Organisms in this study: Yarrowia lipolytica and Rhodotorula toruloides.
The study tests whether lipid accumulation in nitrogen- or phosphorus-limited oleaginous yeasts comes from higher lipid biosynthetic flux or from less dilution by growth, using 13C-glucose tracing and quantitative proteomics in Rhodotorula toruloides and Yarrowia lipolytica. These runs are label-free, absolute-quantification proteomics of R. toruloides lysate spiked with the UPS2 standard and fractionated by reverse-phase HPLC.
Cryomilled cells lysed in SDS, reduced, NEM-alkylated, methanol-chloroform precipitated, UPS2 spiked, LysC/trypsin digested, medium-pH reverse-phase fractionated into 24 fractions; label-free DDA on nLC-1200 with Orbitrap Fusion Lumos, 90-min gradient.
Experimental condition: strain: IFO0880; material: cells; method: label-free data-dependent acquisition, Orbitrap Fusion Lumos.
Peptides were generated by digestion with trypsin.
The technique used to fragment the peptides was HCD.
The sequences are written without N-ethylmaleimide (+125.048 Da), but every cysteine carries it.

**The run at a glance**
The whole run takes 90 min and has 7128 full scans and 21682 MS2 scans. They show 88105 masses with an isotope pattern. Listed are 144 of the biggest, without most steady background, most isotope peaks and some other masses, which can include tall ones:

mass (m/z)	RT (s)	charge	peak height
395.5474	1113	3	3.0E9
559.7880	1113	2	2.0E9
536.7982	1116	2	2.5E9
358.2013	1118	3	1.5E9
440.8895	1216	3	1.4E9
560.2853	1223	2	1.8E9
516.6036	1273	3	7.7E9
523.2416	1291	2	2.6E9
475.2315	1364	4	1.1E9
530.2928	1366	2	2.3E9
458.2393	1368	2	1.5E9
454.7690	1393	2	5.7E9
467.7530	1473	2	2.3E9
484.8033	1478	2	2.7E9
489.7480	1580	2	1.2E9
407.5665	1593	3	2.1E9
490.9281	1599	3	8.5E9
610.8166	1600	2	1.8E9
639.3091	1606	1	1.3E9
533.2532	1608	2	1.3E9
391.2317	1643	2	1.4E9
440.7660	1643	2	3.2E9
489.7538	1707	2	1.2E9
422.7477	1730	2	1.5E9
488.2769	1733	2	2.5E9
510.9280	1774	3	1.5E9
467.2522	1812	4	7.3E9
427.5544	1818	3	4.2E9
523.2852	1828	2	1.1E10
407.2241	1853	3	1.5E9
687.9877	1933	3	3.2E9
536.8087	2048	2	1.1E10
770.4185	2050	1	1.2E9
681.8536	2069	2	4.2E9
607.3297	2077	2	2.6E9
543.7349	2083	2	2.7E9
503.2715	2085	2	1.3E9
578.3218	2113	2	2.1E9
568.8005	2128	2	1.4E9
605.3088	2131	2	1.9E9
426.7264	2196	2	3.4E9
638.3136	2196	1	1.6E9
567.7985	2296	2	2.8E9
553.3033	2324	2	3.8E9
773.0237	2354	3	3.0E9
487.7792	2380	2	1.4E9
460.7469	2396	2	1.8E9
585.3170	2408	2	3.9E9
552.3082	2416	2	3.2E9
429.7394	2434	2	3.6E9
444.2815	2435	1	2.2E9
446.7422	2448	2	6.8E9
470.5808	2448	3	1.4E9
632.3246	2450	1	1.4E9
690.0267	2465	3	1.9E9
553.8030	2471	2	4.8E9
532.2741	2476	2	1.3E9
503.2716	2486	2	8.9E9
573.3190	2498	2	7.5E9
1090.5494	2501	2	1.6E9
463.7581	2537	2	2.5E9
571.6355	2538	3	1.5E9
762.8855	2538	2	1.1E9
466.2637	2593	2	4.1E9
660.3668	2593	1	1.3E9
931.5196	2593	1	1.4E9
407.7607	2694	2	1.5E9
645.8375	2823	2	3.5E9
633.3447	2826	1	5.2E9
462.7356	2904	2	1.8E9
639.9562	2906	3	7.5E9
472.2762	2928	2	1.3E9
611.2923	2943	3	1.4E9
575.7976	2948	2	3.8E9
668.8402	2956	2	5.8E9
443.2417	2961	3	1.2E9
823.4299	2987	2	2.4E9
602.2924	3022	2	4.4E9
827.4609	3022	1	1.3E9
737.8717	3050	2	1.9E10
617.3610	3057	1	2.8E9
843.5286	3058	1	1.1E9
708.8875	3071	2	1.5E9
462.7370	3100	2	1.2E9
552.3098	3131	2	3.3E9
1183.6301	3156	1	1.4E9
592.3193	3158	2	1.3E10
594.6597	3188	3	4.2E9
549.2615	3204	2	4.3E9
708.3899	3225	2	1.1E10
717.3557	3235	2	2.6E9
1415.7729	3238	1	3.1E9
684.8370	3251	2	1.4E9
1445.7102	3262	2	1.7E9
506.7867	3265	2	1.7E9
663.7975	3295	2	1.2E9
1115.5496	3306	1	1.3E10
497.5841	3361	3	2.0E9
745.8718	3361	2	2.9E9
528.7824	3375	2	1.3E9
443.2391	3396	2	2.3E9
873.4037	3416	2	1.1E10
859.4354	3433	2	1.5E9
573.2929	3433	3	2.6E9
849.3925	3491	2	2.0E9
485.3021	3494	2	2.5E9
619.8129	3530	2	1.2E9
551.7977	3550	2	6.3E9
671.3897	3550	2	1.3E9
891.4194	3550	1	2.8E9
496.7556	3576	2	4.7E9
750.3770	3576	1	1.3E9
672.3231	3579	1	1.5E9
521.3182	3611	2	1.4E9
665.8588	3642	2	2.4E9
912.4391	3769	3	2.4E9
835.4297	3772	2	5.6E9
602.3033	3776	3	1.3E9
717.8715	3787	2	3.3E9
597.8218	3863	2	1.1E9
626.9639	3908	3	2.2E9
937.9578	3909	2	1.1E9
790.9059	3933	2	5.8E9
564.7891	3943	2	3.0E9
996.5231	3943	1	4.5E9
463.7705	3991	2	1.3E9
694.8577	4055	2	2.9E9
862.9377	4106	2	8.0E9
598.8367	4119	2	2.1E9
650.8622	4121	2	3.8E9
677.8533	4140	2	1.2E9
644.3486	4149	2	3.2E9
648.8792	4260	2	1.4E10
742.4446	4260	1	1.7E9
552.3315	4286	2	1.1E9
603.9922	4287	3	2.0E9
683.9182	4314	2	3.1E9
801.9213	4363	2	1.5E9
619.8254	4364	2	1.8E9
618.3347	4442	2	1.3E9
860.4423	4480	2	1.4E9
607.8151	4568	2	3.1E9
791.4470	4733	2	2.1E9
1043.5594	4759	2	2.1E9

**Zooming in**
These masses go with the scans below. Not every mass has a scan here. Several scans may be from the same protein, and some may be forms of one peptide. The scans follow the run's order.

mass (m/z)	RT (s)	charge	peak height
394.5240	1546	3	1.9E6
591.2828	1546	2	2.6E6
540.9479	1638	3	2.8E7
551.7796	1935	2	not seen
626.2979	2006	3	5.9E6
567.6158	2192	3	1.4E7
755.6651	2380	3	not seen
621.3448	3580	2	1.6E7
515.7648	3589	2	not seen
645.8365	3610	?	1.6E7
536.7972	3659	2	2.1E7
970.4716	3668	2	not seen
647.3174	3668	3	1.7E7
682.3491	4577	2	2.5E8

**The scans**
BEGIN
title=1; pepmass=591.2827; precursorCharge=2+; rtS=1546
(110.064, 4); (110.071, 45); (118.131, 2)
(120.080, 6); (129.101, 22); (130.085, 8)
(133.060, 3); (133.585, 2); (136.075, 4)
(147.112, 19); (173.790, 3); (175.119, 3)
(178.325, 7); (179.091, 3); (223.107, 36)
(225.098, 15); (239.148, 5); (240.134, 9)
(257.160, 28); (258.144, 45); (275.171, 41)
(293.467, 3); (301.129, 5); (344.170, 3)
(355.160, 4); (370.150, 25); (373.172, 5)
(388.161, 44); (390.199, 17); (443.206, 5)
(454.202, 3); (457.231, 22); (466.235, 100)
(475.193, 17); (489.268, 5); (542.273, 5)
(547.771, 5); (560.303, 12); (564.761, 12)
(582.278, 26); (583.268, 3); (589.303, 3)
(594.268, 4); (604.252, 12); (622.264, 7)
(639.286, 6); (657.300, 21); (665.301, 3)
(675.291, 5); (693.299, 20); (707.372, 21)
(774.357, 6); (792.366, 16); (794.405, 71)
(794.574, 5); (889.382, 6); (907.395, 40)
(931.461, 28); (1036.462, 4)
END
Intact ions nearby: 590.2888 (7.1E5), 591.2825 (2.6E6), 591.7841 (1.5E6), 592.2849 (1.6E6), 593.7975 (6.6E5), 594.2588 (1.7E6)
ID: SYHSFAVDQK
Reliability: very strong
Source protein: BY PROTMAP: gi|472585495|gb|EMS23049.1| regulator of chromosome condensation [Rhodosporidium toruloides NP11] gi|647399391|emb|CDR44129.1| RHTO0S09e00232g1_1 [Rhodosporidium toruloides] (FGENESH: predicted gene_11.330, A0A0K3CM03)
Annotated peaks:
110.071	imm(H)
120.080	imm(F)
129.101	y1-18
130.085	y1-17
136.075	imm(Y)
147.112	y1
223.107	a2
225.098	internal HS
257.160	y2-18
258.144	y2-17
275.171	y2
301.129	internal YH
370.150	b3-18
373.172	y3-17
388.161	b3
390.199	y3
443.206	internal HSFA
454.202	b8^2
457.231	y8-18^2
466.235	y8^2
475.193	b4
489.268	y4
547.771	y9^2
560.303	y5
582.278	precursor-18^2
594.268	a5
604.252	b5-18
622.264	b5
665.301	a6
675.291	b6-18
693.299	b6
707.372	y6
774.357	b7-18
792.366	b7
794.405	y7
889.382	b8-18
907.395	b8
931.461	y8

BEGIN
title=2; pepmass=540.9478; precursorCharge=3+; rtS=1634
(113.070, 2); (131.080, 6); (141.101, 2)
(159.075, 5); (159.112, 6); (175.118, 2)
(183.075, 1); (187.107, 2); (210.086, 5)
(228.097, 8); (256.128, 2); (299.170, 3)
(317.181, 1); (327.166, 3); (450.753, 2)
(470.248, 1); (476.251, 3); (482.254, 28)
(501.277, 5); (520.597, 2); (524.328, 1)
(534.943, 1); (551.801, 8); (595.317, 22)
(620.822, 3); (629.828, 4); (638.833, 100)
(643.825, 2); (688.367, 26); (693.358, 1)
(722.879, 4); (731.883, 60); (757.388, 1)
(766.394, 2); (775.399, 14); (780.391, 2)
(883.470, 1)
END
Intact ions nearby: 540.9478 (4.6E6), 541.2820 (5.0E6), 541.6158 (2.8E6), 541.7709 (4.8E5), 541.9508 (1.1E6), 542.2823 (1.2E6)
ID: ASSVSSTTSASNPLRR
Reliability: very strong
Source protein: BY PROTMAP: gi|472585495|gb|EMS23049.1| regulator of chromosome condensation [Rhodosporidium toruloides NP11] gi|647399391|emb|CDR44129.1| RHTO0S09e00232g1_1 [Rhodosporidium toruloides] (FGENESH: predicted gene_11.330, A0A0K3CM03)
Annotated peaks:
131.080	a2
159.075	b2
159.112	internal SV-28
175.118	y1
187.107	internal SV
228.097	b3-18
327.166	b4-18
450.753	y8^2
501.277	y9^2
524.328	y4-17
534.943	precursor-18^3
551.801	y10^2
595.317	y11^2
629.828	y12-18^2
638.833	y12^2
688.367	y13^2
722.879	y14-18^2
731.883	y14^2
766.394	y15-18^2
775.399	y15^2
883.470	y8-17

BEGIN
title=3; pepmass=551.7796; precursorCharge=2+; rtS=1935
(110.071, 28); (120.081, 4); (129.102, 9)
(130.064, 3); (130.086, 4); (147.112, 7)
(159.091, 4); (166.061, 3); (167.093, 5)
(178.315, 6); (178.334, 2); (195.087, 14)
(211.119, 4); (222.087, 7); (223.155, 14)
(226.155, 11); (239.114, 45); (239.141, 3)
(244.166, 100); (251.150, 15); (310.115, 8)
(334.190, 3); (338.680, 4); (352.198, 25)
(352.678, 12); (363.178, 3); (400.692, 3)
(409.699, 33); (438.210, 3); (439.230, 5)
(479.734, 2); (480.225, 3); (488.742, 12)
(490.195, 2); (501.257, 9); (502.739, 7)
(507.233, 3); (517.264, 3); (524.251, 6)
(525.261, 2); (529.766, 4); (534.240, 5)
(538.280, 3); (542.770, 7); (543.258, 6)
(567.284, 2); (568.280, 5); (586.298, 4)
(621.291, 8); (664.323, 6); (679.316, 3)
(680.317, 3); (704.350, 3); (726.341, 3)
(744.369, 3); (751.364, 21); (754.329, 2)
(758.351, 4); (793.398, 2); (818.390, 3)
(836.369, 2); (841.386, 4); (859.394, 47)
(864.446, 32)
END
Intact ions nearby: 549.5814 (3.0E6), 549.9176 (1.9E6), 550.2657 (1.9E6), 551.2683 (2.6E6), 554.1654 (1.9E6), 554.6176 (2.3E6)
ID: THLSFSADPK
Reliability: very strong
Source protein: C-1-tetrahydrofolate synthase, cytoplasmic (AAT19DRAFT_15366, A0A2T0A717)
Annotated peaks:
110.071	imm(H)
120.081	imm(F)
129.102	y1-18
130.086	y1-17
147.112	y1
211.119	a2
223.155	internal HL-28
226.155	y2-18
239.114	b2
244.166	y2
251.150	internal HL
334.190	b3-18
352.198	b3
439.230	b4
501.257	y9^2
517.264	y5
542.770	precursor-18^2
586.298	b5
744.369	b7
751.364	y7
841.386	b8-18
859.394	b8
864.446	y8

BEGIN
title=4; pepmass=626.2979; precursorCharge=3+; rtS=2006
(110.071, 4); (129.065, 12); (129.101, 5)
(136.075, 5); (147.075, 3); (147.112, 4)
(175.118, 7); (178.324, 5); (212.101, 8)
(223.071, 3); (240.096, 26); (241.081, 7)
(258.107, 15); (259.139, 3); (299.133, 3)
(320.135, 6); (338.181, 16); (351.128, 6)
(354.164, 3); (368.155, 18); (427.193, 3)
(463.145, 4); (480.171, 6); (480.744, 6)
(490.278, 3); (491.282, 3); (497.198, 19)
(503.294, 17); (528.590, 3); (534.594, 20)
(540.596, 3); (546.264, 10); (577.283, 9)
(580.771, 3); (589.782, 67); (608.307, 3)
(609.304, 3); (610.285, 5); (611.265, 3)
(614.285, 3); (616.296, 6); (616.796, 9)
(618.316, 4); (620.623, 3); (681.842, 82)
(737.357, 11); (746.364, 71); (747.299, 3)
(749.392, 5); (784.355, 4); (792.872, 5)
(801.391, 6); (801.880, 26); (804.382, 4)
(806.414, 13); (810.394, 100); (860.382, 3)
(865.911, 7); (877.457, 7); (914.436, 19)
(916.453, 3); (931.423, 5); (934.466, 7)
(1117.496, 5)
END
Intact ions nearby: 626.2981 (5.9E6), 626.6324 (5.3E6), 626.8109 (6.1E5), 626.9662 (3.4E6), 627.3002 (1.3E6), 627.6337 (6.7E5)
ID: EQQELASMRGEDGAVTR
Reliability: very strong
Source protein: BY PROTMAP: gi|472585495|gb|EMS23049.1| regulator of chromosome condensation [Rhodosporidium toruloides NP11] gi|647399391|emb|CDR44129.1| RHTO0S09e00232g1_1 [Rhodosporidium toruloides] (FGENESH: predicted gene_11.330, A0A0K3CM03)
Annotated peaks:
129.065	internal GA
175.118	y1
240.096	b2-18
241.081	b2-17
258.107	b2
259.139	y2-17
368.155	b3-18
480.744	y9^2
497.198	b4-18
503.294	y5
540.596	y15^3
546.264	y10^2
580.771	y11-18^2
589.782	y11^2
610.285	b5-18
611.265	b5-17
616.296	y12-18^2
618.316	y6
620.623	precursor-17^3
681.842	y13^2
737.357	y14-18^2
746.364	y14^2
801.391	y15-18^2
801.880	y15-17^2
804.382	y8
810.394	y15^2
865.911	y16-17^2

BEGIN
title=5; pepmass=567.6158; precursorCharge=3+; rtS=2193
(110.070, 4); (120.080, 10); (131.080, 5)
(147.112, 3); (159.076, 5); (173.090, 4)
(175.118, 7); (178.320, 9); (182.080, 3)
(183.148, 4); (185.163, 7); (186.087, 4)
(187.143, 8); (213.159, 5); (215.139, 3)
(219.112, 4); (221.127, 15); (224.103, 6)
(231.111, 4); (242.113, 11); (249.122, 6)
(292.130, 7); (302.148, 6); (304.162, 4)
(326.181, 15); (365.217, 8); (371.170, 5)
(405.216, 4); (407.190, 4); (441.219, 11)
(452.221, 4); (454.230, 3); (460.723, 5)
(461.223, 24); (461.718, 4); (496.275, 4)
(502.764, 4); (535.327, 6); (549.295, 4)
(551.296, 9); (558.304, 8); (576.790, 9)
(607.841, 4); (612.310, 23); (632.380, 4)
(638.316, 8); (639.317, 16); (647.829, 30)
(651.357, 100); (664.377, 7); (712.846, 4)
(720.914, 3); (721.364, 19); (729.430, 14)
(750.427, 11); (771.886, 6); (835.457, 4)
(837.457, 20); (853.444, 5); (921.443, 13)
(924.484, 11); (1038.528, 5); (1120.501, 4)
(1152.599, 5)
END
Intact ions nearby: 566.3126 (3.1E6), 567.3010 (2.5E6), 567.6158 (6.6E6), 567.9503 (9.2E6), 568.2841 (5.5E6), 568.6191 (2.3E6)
ID: ASTFAANNSSVPLHER
Reliability: very strong
Source protein: Golgi-body localization protein domain-domain containing protein (FGENESH: predicted gene_14.17, A0A0K3CTQ6)
Annotated peaks:
110.070	imm(H)
120.080	imm(F)
131.080	a2
159.076	b2
175.118	y1
186.087	internal AN
219.112	internal FA
221.127	internal TF-28
231.111	internal TF-18
242.113	b3-18
249.122	internal TF
304.162	y2
326.181	y5^2
371.170	internal AANN
407.190	b4
441.219	y3
454.230	y8-17^2
576.790	y10^2
612.310	y11^2
639.317	y12-17^2
647.829	y12^2
651.357	y5
712.846	y13-17^2
721.364	y13^2
750.427	y6
771.886	y14^2
837.457	y7
924.484	y8
1038.528	y9

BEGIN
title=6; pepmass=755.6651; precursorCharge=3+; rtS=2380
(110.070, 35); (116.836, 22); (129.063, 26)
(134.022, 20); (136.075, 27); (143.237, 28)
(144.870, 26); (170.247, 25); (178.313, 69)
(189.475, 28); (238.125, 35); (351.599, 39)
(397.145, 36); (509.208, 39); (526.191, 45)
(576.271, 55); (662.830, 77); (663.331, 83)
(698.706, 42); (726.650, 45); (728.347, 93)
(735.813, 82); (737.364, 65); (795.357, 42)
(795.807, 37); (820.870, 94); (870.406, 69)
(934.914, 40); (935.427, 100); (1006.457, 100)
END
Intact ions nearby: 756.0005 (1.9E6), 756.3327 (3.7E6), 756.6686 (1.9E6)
ID: SDGHEVGLPDDHAEMVASNER
Reliability: strong
Source protein: BY PROTMAP: gi|472585495|gb|EMS23049.1| regulator of chromosome condensation [Rhodosporidium toruloides NP11] gi|647399391|emb|CDR44129.1| RHTO0S09e00232g1_1 [Rhodosporidium toruloides] (FGENESH: predicted gene_11.330, A0A0K3CM03)
Annotated peaks:
110.070	imm(H)
397.145	b4
526.191	b5
576.271	y5
726.650	y20^3
735.813	y13^2
795.357	b8
820.870	y15^2
870.406	y16^2
934.914	y17^2
935.427	y8
1006.457	y9

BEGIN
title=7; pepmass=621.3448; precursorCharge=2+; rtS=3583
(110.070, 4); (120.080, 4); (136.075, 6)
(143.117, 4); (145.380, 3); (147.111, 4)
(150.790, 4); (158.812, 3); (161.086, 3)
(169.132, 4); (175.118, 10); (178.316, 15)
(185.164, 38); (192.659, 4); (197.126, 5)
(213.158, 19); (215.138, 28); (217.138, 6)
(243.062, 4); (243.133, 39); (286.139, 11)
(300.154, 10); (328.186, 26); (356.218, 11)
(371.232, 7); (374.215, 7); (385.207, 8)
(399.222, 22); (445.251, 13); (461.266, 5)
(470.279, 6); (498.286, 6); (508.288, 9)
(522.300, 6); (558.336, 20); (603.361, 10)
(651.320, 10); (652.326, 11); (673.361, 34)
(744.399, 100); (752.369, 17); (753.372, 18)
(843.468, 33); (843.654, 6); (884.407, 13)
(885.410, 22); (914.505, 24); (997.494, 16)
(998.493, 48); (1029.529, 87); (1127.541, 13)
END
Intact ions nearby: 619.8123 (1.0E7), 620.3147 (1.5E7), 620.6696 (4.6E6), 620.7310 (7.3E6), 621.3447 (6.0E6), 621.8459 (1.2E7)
ID: VLDAVADLAAQR
Reliability: very strong
Source protein: Golgi-body localization protein domain-domain containing protein (FGENESH: predicted gene_14.17, A0A0K3CTQ6)
Annotated peaks:
175.118	y1
185.164	a2
213.158	b2
286.139	internal DAV
300.154	internal LDA
328.186	b3
374.215	y3
399.222	b4
445.251	y4
498.286	b5
558.336	y5
673.361	y6
744.399	y7
843.468	y8
914.505	y9
1029.529	y10

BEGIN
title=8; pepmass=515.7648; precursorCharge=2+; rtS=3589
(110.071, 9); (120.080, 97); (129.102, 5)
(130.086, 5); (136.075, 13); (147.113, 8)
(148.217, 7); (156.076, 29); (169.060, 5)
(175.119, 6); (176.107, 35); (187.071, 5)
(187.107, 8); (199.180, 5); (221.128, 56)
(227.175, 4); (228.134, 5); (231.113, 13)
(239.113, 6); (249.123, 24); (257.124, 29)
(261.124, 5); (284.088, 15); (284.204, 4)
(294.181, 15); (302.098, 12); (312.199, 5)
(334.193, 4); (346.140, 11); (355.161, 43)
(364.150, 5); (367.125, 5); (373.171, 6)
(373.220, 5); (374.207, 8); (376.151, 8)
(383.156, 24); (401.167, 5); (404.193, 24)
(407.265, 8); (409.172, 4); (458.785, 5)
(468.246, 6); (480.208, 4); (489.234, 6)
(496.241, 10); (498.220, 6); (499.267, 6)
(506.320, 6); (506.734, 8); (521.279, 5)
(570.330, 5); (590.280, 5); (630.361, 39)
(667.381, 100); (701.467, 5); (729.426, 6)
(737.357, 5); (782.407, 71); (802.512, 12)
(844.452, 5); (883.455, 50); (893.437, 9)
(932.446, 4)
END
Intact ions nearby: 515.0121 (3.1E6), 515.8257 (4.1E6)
ID: FTDPYLFK
Reliability: very strong
Source protein: Anti-silencing function protein 1 (RHTO0S_19e00474g, A0A061BKY1)
Annotated peaks:
120.080	imm(F)
129.102	y1-18
130.086	y1-17
136.075	imm(Y)
147.113	y1
221.128	a2
231.113	b2-18
249.123	b2
261.124	internal PY
294.181	y2
334.193	y5^2
346.140	b3-18
364.150	b3
374.207	internal PYL
376.151	internal DPY
407.265	y3
489.234	internal DPYL
521.279	internal PYLF
570.330	y4
667.381	y5
737.357	b6
782.407	y6
883.455	y7

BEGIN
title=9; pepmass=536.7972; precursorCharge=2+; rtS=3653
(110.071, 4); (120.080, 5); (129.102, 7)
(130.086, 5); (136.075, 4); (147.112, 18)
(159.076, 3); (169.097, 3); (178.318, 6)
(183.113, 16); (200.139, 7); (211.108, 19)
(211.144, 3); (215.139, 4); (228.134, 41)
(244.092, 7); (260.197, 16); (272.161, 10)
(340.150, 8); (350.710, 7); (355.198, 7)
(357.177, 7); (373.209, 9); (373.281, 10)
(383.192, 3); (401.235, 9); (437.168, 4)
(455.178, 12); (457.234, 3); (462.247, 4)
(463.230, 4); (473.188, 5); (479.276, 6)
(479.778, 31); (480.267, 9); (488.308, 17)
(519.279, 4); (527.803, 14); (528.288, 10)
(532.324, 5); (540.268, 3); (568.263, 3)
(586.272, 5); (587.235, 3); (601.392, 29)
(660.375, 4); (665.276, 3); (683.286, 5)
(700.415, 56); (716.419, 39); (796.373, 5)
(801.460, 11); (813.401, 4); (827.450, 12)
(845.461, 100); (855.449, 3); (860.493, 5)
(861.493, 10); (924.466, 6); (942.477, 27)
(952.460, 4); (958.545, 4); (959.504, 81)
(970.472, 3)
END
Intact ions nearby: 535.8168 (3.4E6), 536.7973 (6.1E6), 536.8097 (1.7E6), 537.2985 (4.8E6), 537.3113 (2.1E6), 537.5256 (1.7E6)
ID: LNEDLDILK
Reliability: very strong
Source protein: C-1-tetrahydrofolate synthase, cytoplasmic (AAT19DRAFT_15366, A0A2T0A717)
Annotated peaks:
129.102	y1-18
130.086	y1-17
147.112	y1
200.139	a2
211.108	b2-17
228.134	b2
244.092	internal NE
260.197	y2
340.150	b3-17
357.177	b3
373.281	y3
455.178	b4-17
473.188	internal EDLD
488.308	y4
528.288	precursor-17^2
568.263	b5-17
601.392	y5
683.286	b6-17
716.419	y6
796.373	b7-17
813.401	b7
827.450	y7-18
845.461	y7
942.477	y8-17
959.504	y8

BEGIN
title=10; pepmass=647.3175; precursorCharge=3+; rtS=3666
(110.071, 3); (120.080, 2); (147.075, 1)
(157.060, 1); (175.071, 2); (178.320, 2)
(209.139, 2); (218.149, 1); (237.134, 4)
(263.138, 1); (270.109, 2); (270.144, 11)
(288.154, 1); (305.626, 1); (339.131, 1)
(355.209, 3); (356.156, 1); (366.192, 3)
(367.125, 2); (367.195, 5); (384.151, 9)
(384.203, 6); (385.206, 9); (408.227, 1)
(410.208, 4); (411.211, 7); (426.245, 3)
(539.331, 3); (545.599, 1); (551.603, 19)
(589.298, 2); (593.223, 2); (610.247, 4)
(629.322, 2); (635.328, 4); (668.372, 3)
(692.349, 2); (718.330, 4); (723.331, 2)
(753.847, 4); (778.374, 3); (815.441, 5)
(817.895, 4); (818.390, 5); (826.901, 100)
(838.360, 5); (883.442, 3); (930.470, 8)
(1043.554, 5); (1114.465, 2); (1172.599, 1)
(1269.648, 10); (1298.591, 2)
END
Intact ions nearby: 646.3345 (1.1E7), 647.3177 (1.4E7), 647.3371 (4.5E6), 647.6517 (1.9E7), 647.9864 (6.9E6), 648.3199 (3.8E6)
ID: SSIPGDNPELDFELAHAK
Reliability: very strong
Source protein: Uncharacterized protein (FGENESH: predicted gene_3.502, A0A0K3CCB0)
Annotated peaks:
110.071	imm(H)
120.080	imm(F)
147.075	a2
157.060	b2-18
175.071	b2
218.149	y2
270.109	internal PGD
270.144	b3-18
288.154	b3
355.209	y3
367.195	b4-18
384.151	internal PGDN
385.206	b4
408.227	y7^2
426.245	y4
539.331	y5
551.603	y15^3
589.298	y16^3
610.247	internal PGDNPE
635.328	y11^2
668.372	y6
692.349	y12^2
778.374	y14^2
815.441	y7
817.895	y15-18^2
818.390	y15-17^2
826.901	y15^2
883.442	y16^2
930.470	y8
1043.554	y9
1172.599	y10
1269.648	y11

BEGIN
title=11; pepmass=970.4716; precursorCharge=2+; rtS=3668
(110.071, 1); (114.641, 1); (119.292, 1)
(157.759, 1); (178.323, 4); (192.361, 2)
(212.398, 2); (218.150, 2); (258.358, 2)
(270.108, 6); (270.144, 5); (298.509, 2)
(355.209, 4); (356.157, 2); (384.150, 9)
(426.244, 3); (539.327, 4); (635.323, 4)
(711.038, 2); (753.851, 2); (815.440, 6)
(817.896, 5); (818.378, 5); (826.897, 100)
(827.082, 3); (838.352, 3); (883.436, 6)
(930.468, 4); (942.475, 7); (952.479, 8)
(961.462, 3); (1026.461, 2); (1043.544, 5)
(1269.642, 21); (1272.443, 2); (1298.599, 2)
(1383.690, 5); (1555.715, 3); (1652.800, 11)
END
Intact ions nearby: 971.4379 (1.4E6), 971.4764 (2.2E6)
The same neutral mass as scan 10, in a different charge state and at about the same time. The peaks in common include scan 10's y5, y7, y8, y9, y11, y11^2, y15^2 and y16^2.
ID: SSIPGDNPELDFELAHAK
Reliability: very strong
Source protein: Uncharacterized protein (FGENESH: predicted gene_3.502, A0A0K3CCB0)
Annotated peaks:
110.071	imm(H)
218.150	y2
270.108	internal PGD
270.144	b3-18
355.209	y3
384.150	internal PGDN
426.244	y4
539.327	y5
635.323	y11^2
815.440	y7
817.896	y15-18^2
818.378	y15-17^2
826.897	y15^2
883.436	y16^2
930.468	y8
961.462	precursor-18^2
1043.544	y9
1269.642	y11
1383.690	y12
1555.715	y14
1652.800	y15

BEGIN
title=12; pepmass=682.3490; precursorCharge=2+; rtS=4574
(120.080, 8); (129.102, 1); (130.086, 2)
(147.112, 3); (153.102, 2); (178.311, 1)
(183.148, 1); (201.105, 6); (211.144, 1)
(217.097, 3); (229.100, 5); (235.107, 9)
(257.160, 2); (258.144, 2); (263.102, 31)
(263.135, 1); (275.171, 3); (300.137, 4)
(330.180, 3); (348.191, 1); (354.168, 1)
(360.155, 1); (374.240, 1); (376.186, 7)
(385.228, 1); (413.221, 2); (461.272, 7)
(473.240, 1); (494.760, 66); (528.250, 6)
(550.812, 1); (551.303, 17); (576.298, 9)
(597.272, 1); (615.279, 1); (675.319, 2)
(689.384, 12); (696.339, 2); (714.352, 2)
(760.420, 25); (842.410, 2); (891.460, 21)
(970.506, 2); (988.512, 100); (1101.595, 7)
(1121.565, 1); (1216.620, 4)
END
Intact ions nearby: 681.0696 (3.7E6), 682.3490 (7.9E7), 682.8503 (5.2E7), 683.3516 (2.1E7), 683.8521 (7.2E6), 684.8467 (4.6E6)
ID: FDLPMALDSVQK
Reliability: very strong
Source protein: BY PROTMAP: gi|472581288|gb|EMS19032.1| phenylacetyl-CoA ligase [Rhodosporidium toruloides NP11] gi|647399913|emb|CDR44894.1| RHTO0S10e02696g1_1 [Rhodosporidium toruloides] (FGENESH: predicted gene_6.288, A0A0K3CG56)
Annotated peaks:
120.080	imm(F)
129.102	y1-18
130.086	y1-17
147.112	y1
183.148	internal LP-28
201.105	internal PM-28
211.144	internal LP
229.100	internal PM
235.107	a2
257.160	y2-18
258.144	y2-17
263.102	b2
275.171	y2
300.137	internal PMA
348.191	a3
374.240	y3
376.186	b3
413.221	internal LPMA
461.272	y4
473.240	b4
494.760	y9^2
528.250	internal PMALD
551.303	y10^2
576.298	y5
615.279	internal PMALDS
675.319	b6
689.384	y6
760.420	y7
891.460	y8
970.506	y9-18
988.512	y9
1101.595	y10
1216.620	y11

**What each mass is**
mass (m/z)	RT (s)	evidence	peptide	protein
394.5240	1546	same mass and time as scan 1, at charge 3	SYHSFAVDQK	BY PROTMAP: gi|472585495|gb|EMS23049.1| regulator of chromosome condensation [Rhodosporidium toruloides NP11] gi|647399391|emb|CDR44129.1| RHTO0S09e00232g1_1 [Rhodosporidium toruloides] (A0A0K3CM03)
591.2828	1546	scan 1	SYHSFAVDQK	BY PROTMAP: gi|472585495|gb|EMS23049.1| regulator of chromosome condensation [Rhodosporidium toruloides NP11] gi|647399391|emb|CDR44129.1| RHTO0S09e00232g1_1 [Rhodosporidium toruloides] (A0A0K3CM03)
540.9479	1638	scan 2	ASSVSSTTSASNPLRR	BY PROTMAP: gi|472585495|gb|EMS23049.1| regulator of chromosome condensation [Rhodosporidium toruloides NP11] gi|647399391|emb|CDR44129.1| RHTO0S09e00232g1_1 [Rhodosporidium toruloides] (A0A0K3CM03)
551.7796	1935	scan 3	THLSFSADPK	C-1-tetrahydrofolate synthase, cytoplasmic (A0A2T0A717)
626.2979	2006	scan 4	EQQELASMRGEDGAVTR	BY PROTMAP: gi|472585495|gb|EMS23049.1| regulator of chromosome condensation [Rhodosporidium toruloides NP11] gi|647399391|emb|CDR44129.1| RHTO0S09e00232g1_1 [Rhodosporidium toruloides] (A0A0K3CM03)
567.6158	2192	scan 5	ASTFAANNSSVPLHER	Golgi-body localization protein domain-domain containing protein (A0A0K3CTQ6)
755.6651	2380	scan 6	SDGHEVGLPDDHAEMVASNER	BY PROTMAP: gi|472585495|gb|EMS23049.1| regulator of chromosome condensation [Rhodosporidium toruloides NP11] gi|647399391|emb|CDR44129.1| RHTO0S09e00232g1_1 [Rhodosporidium toruloides] (A0A0K3CM03)
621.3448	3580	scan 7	VLDAVADLAAQR	Golgi-body localization protein domain-domain containing protein (A0A0K3CTQ6)
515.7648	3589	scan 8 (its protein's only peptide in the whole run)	FTDPYLFK	Anti-silencing function protein 1 (A0A061BKY1) (rests on one peptide)
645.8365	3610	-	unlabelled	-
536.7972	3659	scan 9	LNEDLDILK	C-1-tetrahydrofolate synthase, cytoplasmic (A0A2T0A717)
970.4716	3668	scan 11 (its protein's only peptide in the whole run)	SSIPGDNPELDFELAHAK	Uncharacterized protein (A0A0K3CCB0) (rests on one peptide)
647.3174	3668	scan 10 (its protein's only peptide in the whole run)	SSIPGDNPELDFELAHAK	Uncharacterized protein (A0A0K3CCB0) (rests on one peptide)
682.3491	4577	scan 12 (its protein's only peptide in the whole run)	FDLPMALDSVQK	BY PROTMAP: gi|472581288|gb|EMS19032.1| phenylacetyl-CoA ligase [Rhodosporidium toruloides NP11] gi|647399913|emb|CDR44894.1| RHTO0S10e02696g1_1 [Rhodosporidium toruloides] (A0A0K3CG56) (rests on one peptide)

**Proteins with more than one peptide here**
- Scans 1, 2, 4 and 6: 4 peptides of BY PROTMAP: gi|472585495|gb|EMS23049.1| regulator of chromosome condensation [Rhodosporidium toruloides NP11] gi|647399391|emb|CDR44129.1| RHTO0S09e00232g1_1 [Rhodosporidium toruloides] (FGENESH: predicted gene_11.330, A0A0K3CM03). These scans cover residues 8-23, 385-394, 465-485 and 497-513 of its 722 residues.
- Scans 3 and 9: 2 peptides of C-1-tetrahydrofolate synthase, cytoplasmic (AAT19DRAFT_15366, A0A2T0A717). These scans cover residues 800-808 and 943-952 of its 1010 residues.
- Scans 5 and 7: 2 peptides of Golgi-body localization protein domain-domain containing protein (FGENESH: predicted gene_14.17, A0A0K3CTQ6). These scans cover residues 327-338 and 3029-3044 of its 3253 residues.